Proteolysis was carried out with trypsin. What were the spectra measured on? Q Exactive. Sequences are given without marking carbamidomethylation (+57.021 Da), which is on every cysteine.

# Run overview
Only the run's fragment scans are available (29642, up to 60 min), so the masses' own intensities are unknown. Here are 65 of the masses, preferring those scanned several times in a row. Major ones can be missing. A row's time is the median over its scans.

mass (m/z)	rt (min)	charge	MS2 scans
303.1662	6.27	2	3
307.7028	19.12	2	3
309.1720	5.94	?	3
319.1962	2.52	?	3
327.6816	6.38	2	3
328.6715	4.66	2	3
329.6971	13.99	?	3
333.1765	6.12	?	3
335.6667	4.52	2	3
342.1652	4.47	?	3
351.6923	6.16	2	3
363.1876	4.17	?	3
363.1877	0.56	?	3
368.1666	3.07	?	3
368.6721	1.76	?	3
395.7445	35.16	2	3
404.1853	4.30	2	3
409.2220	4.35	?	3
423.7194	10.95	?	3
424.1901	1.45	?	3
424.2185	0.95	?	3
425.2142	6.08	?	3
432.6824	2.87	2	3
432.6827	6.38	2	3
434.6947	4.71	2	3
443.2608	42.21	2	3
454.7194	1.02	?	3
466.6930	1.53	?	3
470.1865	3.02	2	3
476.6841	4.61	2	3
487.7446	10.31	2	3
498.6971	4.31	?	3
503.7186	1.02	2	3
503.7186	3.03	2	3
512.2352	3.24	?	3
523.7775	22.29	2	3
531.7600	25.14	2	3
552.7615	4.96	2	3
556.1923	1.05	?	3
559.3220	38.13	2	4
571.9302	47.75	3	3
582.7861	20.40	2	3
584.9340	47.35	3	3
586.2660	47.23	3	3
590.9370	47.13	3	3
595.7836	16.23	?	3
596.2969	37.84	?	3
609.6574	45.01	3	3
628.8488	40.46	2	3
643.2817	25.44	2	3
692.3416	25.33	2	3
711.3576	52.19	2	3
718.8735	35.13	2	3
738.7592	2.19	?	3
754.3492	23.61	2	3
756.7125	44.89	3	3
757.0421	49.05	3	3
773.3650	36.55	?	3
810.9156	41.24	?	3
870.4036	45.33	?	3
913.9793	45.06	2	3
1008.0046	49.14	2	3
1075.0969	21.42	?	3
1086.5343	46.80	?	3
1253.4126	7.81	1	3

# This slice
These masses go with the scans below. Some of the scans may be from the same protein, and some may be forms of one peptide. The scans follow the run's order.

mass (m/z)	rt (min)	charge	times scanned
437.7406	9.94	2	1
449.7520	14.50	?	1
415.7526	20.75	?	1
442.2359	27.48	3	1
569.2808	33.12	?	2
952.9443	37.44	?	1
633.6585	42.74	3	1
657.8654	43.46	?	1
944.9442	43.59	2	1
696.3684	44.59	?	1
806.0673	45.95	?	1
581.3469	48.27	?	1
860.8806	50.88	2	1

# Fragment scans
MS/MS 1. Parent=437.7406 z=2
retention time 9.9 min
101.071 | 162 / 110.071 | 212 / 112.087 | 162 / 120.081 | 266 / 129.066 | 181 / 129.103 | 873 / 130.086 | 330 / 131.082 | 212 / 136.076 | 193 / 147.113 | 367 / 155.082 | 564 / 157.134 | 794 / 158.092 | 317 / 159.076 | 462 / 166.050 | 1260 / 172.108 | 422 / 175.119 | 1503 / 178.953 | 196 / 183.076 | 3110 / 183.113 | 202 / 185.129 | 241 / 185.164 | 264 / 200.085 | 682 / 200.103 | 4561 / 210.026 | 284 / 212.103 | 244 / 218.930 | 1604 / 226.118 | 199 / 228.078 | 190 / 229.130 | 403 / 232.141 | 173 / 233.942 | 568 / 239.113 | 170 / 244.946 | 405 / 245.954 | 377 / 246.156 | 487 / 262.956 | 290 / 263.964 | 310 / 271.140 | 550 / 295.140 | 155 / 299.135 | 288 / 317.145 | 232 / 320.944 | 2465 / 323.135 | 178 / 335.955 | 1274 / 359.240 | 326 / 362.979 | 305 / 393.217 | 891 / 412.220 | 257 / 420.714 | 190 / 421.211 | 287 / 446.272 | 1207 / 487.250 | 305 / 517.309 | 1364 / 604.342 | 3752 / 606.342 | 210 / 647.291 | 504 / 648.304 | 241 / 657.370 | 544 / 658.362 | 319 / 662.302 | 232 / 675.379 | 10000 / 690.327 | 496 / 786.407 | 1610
Identified fragments:
y1 +R 175.119
y2 +A 246.156
y3 +I 359.240
y4 +S 446.272
y5 +A 517.309
y6 +S 604.342
y7 +A 675.379
b2 +AQ 200.103
b3 +A 271.140
y1-NH3 158.092
y2-NH3 229.130
y7-H2O 657.370
y8-NH3 786.407
y8-H2O++ 393.217
b2-NH3 183.076
a2 172.108
int(AS-CO) 131.082
int(IA-CO) 157.134
int(AS) 159.076
int(IA) 185.129
int(ASAS) 317.145
Imm-Q 101.071
Imm-R-NH3 112.087
Top hit: AQASASIAR (0.99)

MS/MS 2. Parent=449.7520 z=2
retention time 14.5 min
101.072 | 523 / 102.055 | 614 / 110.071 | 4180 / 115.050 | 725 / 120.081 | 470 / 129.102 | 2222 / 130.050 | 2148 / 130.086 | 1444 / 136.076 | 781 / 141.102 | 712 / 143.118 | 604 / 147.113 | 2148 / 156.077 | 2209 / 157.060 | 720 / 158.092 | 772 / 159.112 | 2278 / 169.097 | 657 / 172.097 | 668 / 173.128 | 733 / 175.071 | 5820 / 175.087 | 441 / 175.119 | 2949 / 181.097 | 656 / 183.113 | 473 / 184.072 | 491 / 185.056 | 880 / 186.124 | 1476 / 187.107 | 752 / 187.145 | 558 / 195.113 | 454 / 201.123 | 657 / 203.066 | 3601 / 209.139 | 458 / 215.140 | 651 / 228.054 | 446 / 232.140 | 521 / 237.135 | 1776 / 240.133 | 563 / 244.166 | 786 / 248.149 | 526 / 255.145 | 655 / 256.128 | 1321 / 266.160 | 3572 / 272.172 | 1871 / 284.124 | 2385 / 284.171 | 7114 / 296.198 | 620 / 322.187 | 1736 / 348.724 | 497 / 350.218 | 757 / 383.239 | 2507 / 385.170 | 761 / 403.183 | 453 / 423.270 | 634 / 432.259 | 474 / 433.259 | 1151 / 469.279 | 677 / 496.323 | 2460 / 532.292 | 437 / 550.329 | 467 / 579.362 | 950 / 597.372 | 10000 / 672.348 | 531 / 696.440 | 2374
Identified fragments:
y1 +K 147.113
y2 +H 284.171
y3 +V 383.239
y4 +L 496.323
y5 +T 597.372
y6 +V 696.440
y6++ 348.724
b2 +DS 203.066
b4 +VT 403.183
y1-H2O 129.102
y1-NH3 130.086
y2-H2O 266.160
y5-H2O 579.362
b2-H2O 185.056
b3-H2O 284.124
b4-H2O 385.170
a2 175.071
int(SV-CO) 159.112
int(SV-H2O) 169.097
int(VT-CO) 173.128
int(VT-H2O) 183.113
int(SV) 187.107
int(TL-CO) 187.145
int(VT) 201.123
int(VH-CO) 209.139
int(TL) 215.140
int(VH) 237.135
int(LVH) 350.218
Imm-H 110.071
Top hit: DSVTLVHK (0.99)

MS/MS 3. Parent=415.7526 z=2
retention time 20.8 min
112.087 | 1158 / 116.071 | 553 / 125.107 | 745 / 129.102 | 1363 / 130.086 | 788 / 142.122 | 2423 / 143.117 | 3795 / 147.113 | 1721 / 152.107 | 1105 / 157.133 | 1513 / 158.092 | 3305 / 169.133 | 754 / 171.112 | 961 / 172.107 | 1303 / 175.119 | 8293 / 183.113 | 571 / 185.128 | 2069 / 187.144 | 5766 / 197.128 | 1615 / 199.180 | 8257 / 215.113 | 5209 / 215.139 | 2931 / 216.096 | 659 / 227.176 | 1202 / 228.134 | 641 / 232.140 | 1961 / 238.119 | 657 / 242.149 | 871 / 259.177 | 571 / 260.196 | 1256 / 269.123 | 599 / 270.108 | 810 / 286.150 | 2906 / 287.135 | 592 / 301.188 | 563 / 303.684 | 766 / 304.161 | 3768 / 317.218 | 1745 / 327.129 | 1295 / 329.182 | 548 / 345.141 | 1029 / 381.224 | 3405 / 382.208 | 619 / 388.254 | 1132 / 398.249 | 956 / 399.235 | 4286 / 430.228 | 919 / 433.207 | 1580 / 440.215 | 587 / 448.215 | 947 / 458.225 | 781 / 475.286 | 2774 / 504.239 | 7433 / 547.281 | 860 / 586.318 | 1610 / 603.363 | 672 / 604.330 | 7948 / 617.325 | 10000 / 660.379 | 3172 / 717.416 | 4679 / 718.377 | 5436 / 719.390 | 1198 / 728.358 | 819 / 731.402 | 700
Identified fragments:
y1 +K 147.113
y2 +L 260.196
y3 +G 317.218
y4 +A 388.254
y5 +S 475.286
y6 +E 604.330
y7 +I 717.416
b2 +II 227.176
y1-H2O 129.102
y1-NH3 130.086
y6-H2O 586.318
a2 199.180
int(SAG) 216.096
int(AGL) 242.149
int(SAGL) 329.182
int(ESAG) 345.141
Top hit: IIESAGLK (0.99)

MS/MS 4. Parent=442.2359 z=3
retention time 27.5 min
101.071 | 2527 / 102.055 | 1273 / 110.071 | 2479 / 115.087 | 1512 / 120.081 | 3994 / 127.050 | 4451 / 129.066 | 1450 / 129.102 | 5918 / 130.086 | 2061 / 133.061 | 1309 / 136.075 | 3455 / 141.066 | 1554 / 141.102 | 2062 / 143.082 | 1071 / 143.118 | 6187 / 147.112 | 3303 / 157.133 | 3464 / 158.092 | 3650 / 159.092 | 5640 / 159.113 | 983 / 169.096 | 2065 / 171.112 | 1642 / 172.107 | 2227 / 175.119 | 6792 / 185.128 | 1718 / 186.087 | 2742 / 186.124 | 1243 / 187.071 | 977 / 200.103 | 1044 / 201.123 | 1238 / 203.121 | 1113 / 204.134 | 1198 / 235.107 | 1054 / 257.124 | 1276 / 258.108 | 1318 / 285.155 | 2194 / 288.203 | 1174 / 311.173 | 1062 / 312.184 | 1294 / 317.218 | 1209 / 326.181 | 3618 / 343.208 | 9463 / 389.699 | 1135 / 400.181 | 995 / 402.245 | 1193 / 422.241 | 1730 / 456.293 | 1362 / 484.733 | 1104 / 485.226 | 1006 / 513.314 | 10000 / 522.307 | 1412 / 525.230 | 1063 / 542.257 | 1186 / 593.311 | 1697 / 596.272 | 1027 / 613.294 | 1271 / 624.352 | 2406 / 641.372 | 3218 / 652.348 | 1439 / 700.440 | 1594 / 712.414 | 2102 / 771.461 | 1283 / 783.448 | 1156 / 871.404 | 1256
Identified fragments:
y1 +R 175.119
y3 +PA 343.208
y3++ 172.107
y4 +I 456.293
y5 +G 513.314
y6 +Q 641.372
y7 +A 712.414
y8 +A 783.448
b2 +NA 186.087
b3 +V 285.155
b4 +D 400.181
b6 +AA 542.257
b7 +A 613.294
y3-NH3 326.181
y6-NH3 624.352
b6-NH3 525.230
b7-NH3 596.272
a2 158.092
int(AQG) 257.124
int(DAA) 258.108
Imm-Q 101.071
Top hit: NAVDAAAAQGIPAR (0.99)

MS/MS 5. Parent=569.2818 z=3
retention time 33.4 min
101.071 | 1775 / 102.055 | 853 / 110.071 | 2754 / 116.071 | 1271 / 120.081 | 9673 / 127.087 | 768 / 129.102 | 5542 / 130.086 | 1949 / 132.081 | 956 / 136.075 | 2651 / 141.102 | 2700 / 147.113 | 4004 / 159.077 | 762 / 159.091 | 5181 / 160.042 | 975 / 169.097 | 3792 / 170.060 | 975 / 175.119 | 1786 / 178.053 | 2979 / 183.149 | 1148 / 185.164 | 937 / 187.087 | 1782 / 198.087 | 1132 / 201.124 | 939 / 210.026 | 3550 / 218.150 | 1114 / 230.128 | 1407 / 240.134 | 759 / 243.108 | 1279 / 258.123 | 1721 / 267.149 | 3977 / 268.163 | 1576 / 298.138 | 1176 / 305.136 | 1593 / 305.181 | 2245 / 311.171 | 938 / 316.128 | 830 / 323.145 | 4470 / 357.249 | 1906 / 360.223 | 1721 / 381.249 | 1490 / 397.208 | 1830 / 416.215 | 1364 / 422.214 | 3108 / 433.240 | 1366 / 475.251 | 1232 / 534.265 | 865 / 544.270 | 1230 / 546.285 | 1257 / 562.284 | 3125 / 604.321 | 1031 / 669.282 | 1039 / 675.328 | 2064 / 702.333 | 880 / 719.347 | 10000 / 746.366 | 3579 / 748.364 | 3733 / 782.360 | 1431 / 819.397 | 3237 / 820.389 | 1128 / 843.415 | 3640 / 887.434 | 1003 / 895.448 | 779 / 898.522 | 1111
Identified fragments:
y1 +K 147.113
y2 +A 218.150
y3 +S 305.181
y4 +Q 433.240
y5 +E 562.284
y6 +W 748.364
y7 +A 819.397
b3 +NAH 323.145
b5++ +PI 267.149
b6 +A 604.321
b7 +D 719.347
b9 +PA 887.434
y1-H2O 129.102
y1-NH3 130.086
y2-NH3 201.124
y4-NH3 416.215
y5-H2O 544.270
b3-H2O 305.136
int(PAA) 240.134
int(PIAD) 397.208
Imm-Q 101.071
Imm-E 102.055
Imm-H 110.071
Imm-W 159.091
Top hit: NAHPIADPAAWEQSAK (0.99)

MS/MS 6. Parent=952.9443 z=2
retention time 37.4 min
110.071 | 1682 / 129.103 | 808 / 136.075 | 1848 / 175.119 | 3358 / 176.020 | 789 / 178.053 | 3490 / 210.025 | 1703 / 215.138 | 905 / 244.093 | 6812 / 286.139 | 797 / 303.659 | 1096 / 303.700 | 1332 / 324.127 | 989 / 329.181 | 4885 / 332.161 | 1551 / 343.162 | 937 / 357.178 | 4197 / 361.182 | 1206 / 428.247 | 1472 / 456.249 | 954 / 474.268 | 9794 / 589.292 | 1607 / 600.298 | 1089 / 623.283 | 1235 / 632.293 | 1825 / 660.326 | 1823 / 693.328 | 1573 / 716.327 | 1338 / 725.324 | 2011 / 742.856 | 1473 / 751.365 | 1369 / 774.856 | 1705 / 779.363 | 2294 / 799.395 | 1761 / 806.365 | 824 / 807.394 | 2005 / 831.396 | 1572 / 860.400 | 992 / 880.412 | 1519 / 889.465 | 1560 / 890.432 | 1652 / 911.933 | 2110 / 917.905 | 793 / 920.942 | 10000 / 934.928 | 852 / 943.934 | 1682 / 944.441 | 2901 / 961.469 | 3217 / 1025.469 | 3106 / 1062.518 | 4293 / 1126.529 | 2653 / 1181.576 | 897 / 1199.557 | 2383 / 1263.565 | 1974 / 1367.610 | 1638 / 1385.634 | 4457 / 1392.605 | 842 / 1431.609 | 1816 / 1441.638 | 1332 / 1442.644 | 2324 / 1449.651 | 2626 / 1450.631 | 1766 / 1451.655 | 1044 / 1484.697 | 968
Identified fragments:
y1 +R 175.119
y3 +GE 361.182
y4 +I 474.268
y5 +D 589.292
y6 +A 660.326
y7 +F 807.394
y9 +AM(+15.99) 1025.469
y10 +T 1126.529
y11 +H 1263.565
y11++ 632.293
y12 +E 1392.605
y13 +G 1449.651
y13++ 725.324
y14++ +V 774.856
y15++ +I 831.396
b3 +AGD 244.093
b4 +I 357.178
b5 +V 456.249
b8 +GEH 779.363
b9 +T 880.412
b12++ +AM(+15.99)F 623.283
b14 +AD 1431.609
b14++ 716.327
y8-CH4SO 890.432
y9-CH4SO 961.469
y10-CH4SO 1062.518
y13-CH4SO 1385.634
y13-CH4SO++ 693.328
y14-CH4SO++ 742.856
y15-CH4SO++ 799.395
a4 329.181
a5 428.247
precursor-CH4SO++ 920.942
precursor-H2O++ 943.934
precursor-NH3++ 944.441
int(GDI) 286.139
int(GEH) 324.127
Imm-H 110.071
Top hit: AGDIVGEHTAM(+15.99)FADIGER (0.99)

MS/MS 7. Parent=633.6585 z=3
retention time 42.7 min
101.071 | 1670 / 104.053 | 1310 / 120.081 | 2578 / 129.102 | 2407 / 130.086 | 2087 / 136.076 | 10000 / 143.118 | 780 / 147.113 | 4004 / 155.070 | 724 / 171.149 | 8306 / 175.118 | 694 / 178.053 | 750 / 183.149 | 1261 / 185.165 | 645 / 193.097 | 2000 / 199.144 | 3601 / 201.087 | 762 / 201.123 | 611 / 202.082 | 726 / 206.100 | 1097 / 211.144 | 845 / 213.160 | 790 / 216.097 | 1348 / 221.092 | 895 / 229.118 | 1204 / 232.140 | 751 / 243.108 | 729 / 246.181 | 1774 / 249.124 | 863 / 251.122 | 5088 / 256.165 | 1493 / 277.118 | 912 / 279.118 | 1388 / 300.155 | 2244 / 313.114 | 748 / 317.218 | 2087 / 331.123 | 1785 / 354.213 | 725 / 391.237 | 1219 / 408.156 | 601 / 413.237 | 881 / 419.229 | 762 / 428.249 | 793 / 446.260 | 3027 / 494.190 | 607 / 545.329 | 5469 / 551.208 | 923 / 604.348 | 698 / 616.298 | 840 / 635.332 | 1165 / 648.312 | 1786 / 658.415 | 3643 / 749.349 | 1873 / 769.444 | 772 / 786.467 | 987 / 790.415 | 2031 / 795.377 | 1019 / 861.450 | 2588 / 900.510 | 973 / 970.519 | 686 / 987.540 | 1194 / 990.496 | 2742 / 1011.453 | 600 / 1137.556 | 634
Identified fragments:
y1 +K 147.113
y2 +V 246.181
y3 +A 317.218
y4 +E 446.260
y5 +V 545.329
y6 +I 658.415
y7 +Q 786.467
y8 +N 900.510
y9 +S 987.540
b2 +VV 199.144
b3 +G 256.165
b4 +Y 419.229
b7 +SQD 749.349
y1-H2O 129.102
y1-NH3 130.086
y4-H2O 428.249
y7-NH3 769.444
y9-NH3 970.519
b6-H2O 616.298
a2 171.149
a4 391.237
int(IV-CO) 185.165
int(GY-CO) 193.097
int(EA) 201.087
int(VE-CO) 201.123
int(SN) 202.082
int(IV) 213.160
int(SQ) 216.097
int(GY) 221.092
int(VE) 229.118
int(NQ) 243.108
int(VEA) 300.155
int(SQD-H2O) 313.114
int(SQD) 331.123
int(IVEA) 413.237
int(YSQD) 494.190
Imm-Q 101.071
Imm-Y 136.076
Top hit: VVGYSQDYSNQIVEAVK (0.90)

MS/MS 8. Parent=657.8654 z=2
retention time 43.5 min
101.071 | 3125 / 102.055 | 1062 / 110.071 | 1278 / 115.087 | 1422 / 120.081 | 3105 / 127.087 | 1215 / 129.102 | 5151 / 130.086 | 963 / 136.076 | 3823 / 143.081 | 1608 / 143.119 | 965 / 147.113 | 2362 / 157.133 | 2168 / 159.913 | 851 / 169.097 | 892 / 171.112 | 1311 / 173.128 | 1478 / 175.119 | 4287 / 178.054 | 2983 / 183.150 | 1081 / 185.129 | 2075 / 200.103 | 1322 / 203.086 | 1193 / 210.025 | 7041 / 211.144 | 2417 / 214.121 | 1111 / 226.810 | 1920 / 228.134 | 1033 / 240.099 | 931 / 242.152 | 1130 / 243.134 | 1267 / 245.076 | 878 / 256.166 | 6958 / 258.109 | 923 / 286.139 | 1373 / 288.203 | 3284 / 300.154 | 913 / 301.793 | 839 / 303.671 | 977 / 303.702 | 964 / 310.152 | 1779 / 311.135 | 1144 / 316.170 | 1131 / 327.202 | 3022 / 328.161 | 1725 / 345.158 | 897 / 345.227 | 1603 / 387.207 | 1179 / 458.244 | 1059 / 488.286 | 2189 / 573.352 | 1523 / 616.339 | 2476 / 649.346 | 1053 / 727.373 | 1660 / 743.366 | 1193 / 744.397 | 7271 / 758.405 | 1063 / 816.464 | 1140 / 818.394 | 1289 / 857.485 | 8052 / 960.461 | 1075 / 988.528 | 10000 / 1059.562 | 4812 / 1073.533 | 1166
Identified fragments:
y1 +R 175.119
y2 +L 288.203
y4 +AE 488.286
y5 +Q 616.339
y6 +Q 744.397
y7 +I 857.485
y8 +M 988.528
y9 +A 1059.562
b2 +AA 143.081
b3 +L 256.166
b4 +A 327.202
b5 +M 458.244
y6-NH3 727.373
a2 115.087
precursor-NH3++ 649.346
int(AL-CO) 157.133
int(AL) 185.129
int(QA) 200.103
int(AM) 203.086
int(IQ) 242.152
int(EL) 243.134
int(LAM) 316.170
int(QQA) 328.161
int(ALAM) 387.207
Imm-Q 101.071
Imm-E 102.055
Top hit: AALAMIQQAELR (0.99)

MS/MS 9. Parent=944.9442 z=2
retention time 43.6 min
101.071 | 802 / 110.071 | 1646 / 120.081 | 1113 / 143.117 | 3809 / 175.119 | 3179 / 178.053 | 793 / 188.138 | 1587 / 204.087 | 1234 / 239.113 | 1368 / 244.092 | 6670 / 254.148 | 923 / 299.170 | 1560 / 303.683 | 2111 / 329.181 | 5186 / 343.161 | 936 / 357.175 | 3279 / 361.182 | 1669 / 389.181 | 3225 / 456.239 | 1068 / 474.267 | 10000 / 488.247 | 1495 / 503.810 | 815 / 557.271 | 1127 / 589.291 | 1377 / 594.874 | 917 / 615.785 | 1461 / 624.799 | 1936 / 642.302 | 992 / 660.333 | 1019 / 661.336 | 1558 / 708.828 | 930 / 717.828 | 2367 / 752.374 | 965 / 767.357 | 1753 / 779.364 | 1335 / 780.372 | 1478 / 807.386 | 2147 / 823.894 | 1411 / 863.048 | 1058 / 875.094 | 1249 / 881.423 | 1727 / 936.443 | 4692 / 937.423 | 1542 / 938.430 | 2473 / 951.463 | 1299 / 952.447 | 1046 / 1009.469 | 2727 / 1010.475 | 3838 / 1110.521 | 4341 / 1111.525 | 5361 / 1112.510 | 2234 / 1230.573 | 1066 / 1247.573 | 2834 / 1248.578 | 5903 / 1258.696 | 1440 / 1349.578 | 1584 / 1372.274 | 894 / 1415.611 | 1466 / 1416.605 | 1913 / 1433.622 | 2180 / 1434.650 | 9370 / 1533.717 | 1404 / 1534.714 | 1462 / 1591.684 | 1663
Compared with scan 6, the neutral mass is about 16.00 Da lighter. Recurring here: that scan's b5, b8, y1, y3, y4, y5, y6 and y7. Shifted by that mass: scan 6's b14 to 1415.611, y9 to 1009.469, y10 to 1110.521, y11 to 1247.573, y13 to 1433.622.
Identified fragments:
y1 +R 175.119
y3 +GE 361.182
y4 +I 474.267
y5 +D 589.291
y6 +A 660.333
y7 +F 807.386
y8 +M 938.430
y9 +A 1009.469
y10 +T 1110.521
y11 +H 1247.573
y13 +GE 1433.622
b3 +AGD 244.092
b4 +I 357.175
b5 +V 456.239
b7 +GE 642.302
b8 +H 779.364
b10 +TA 951.463
b14 1415.611
y11-NH3 1230.573
y11-NH3++ 615.785
y13-NH3 1416.605
a2 101.071
a4 329.181
precursor-NH3++ 936.443
int(HT) 239.113
Imm-H 110.071
Imm-F 120.081
y10 isotope 1111.525
Top hit: AGDIVGEHTAMFADIGER (0.99)

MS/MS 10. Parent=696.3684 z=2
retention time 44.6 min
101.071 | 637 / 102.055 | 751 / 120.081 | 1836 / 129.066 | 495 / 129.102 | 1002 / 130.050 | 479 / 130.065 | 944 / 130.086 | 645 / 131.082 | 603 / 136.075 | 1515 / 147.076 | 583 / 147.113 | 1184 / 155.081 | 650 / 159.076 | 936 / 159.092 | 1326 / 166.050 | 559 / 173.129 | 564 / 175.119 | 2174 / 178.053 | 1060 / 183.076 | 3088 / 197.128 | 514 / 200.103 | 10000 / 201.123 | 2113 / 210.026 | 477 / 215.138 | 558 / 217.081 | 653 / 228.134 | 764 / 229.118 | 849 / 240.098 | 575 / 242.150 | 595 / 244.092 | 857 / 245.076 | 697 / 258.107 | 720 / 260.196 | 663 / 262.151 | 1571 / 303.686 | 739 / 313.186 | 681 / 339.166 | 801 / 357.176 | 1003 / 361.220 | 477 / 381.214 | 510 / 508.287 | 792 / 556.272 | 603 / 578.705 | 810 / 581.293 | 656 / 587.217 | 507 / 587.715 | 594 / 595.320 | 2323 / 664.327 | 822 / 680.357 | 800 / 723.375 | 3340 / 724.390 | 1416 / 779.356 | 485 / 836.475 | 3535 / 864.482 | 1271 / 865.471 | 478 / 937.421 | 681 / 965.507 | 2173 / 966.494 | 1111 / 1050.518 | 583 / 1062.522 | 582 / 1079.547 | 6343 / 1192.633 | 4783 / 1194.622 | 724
Identified fragments:
y1 +R 175.119
y2 +S 262.151
y3 +V 361.220
y4 +F 508.287
y5 +S 595.320
y6 +Q 723.375
y8 +EL 965.507
y9 +N 1079.547
y10 +I 1192.633
b2 +AQ 200.103
b3 +I 313.186
b5 +NE 556.272
y9-NH3 1062.522
b2-NH3 183.076
int(IN) 228.134
int(QI) 242.150
int(NE) 244.092
int(INE-H2O) 339.166
int(INE) 357.176
Imm-Q 101.071
Imm-E 102.055
Imm-F 120.081
Top hit: AQINELQSFVSR (0.99)

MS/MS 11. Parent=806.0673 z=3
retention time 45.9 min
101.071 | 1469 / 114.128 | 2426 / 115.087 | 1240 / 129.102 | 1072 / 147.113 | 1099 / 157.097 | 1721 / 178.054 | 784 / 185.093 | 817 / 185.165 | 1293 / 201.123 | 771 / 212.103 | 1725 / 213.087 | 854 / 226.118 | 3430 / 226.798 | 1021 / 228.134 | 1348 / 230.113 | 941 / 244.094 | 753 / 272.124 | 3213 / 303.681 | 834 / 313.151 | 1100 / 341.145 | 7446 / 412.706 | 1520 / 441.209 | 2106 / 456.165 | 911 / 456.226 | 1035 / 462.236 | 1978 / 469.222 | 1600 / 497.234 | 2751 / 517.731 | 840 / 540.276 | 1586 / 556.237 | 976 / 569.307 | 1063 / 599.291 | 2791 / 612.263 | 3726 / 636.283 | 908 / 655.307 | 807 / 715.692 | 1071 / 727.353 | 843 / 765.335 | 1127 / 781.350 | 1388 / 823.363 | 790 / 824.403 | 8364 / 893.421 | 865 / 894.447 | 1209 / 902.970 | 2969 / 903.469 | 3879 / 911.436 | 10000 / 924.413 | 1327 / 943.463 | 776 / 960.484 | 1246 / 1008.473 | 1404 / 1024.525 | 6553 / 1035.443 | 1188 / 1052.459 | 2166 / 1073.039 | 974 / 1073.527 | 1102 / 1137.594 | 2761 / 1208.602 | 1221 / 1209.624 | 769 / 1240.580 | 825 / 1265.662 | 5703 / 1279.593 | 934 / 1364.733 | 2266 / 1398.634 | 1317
Identified fragments:
y1 +K 147.113
y3 +WE 462.236
y4 +H 599.291
y5 +Q 727.353
y6 +P 824.403
y6++ 412.706
y7 +S 911.436
y7++ 456.226
y8 +I 1024.525
y9 +L 1137.594
y9++ 569.307
y11 +GA 1265.662
y12 +V 1364.733
y16++ 902.970
y17++ +D 960.484
y19++ +PQ 1073.039
y19+++ 715.692
b2 +VG 157.097
b3 +D 272.124
b5 +PQ 497.234
b6 +D 612.263
b8 +PN 823.363
b9 +T 924.413
b10 +Q 1052.459
b13 +VGA 1279.593
y7-H2O 893.421
b10-NH3 1035.443
a2 129.102
precursor++ 1208.602
int(SP) 185.093
int(IS) 201.123
int(PN) 212.103
int(DP) 213.087
int(PQ) 226.118
int(QV) 228.134
int(TQ) 230.113
int(QD) 244.094
int(PNT) 313.151
int(DPQ) 341.145
int(PNTQ) 441.209
int(PNTQV) 540.276
Imm-Q 101.071
y16++ isotope 903.469
Top hit: VGDPQDPNTQVGALISPQHWEK (0.99)

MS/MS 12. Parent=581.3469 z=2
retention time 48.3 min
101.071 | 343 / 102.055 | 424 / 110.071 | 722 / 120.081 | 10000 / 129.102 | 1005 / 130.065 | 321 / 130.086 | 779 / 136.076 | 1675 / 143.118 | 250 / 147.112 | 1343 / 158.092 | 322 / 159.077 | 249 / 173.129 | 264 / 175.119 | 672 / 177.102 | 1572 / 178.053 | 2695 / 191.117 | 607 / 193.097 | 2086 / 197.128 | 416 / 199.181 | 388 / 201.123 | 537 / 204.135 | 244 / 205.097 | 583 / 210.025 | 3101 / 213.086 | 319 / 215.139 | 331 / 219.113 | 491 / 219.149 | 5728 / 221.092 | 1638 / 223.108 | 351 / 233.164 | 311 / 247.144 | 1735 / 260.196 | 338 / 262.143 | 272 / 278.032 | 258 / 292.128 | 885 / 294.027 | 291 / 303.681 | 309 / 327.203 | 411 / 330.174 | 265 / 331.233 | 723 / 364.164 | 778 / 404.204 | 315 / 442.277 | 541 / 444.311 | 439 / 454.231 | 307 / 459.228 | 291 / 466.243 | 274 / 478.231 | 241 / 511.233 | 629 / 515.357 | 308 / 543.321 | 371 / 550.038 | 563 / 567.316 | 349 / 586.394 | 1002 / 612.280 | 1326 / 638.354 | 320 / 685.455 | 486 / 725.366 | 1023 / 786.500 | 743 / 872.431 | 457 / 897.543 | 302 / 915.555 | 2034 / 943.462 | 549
Identified fragments:
y1 +K 147.112
y2 +L 260.196
y3 +A 331.233
y4 +L 444.311
y5 +A 515.357
y6 +A 586.394
y7 +V 685.455
y8 +T 786.500
y9 +E 915.555
b2 +FV 247.144
y1-H2O 129.102
y1-NH3 130.086
y9-H2O 897.543
b4-H2O 459.228
a2 219.149
int(TV-CO) 173.129
int(TV) 201.123
int(AALA) 327.203
Imm-E 102.055
Imm-F 120.081
Top hit: FVETVAALALK (0.99)

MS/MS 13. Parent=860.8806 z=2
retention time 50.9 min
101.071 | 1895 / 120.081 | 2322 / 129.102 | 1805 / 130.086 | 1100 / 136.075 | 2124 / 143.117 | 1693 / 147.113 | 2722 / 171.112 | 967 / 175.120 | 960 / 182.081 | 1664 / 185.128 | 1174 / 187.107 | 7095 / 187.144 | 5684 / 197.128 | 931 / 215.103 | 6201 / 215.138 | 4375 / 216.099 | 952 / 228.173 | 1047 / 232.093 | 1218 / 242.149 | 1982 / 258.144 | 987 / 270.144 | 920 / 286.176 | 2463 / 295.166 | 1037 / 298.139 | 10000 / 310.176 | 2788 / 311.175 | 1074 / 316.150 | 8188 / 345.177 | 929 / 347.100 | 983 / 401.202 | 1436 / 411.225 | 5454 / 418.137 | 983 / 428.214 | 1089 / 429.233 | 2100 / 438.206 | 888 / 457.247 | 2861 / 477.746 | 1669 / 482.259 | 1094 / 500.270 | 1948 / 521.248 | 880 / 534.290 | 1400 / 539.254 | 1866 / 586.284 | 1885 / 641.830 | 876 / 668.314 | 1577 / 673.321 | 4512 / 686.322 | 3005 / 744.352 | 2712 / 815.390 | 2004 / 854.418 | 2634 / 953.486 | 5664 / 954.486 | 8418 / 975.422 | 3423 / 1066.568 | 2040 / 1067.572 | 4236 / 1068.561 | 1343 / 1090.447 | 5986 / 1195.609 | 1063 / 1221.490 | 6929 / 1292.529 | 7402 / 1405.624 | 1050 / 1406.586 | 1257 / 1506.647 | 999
Identified fragments:
y1 +K 147.113
y2 +Y 310.176
y3 +F 457.247
y4 +E 586.284
y5 +S 673.321
y6 +A 744.352
y7 +A 815.390
y8 +C 975.422
y9 +D 1090.447
y10 +M 1221.490
y11 +A 1292.529
y12 +L 1405.624
y13 +T 1506.647
b2 +DV 215.103
b3 +T 316.150
b4 +L 429.233
b5 +A 500.270
y1-H2O 129.102
y1-NH3 130.086
b3-H2O 298.139
b4-H2O 411.225
b5-H2O 482.259
a2 187.107
int(LA) 185.128
int(TL-CO) 187.144
int(TL-H2O) 197.128
int(TL) 215.138
int(TLA) 286.176
int(DCA) 347.100
int(DCAA) 418.137
Imm-F 120.081
Imm-Y 136.075
Top hit: DVTLAMDCAASEFYK (0.99)

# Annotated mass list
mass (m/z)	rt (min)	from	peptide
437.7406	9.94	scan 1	AQASASIAR
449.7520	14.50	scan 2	DSVTLVHK
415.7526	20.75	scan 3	IIESAGLK
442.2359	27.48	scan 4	NAVDAAAAQGIPAR
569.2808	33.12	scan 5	NAHPIADPAAWEQSAK
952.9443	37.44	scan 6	AGDIVGEHTAM(+15.99)FADIGER
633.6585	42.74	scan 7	VVGYSQDYSNQIVEAVK
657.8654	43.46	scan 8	AALAMIQQAELR
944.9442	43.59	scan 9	AGDIVGEHTAMFADIGER
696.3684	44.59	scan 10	AQINELQSFVSR
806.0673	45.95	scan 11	VGDPQDPNTQVGALISPQHWEK
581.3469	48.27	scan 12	FVETVAALALK
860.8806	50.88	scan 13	DVTLAMDCAASEFYK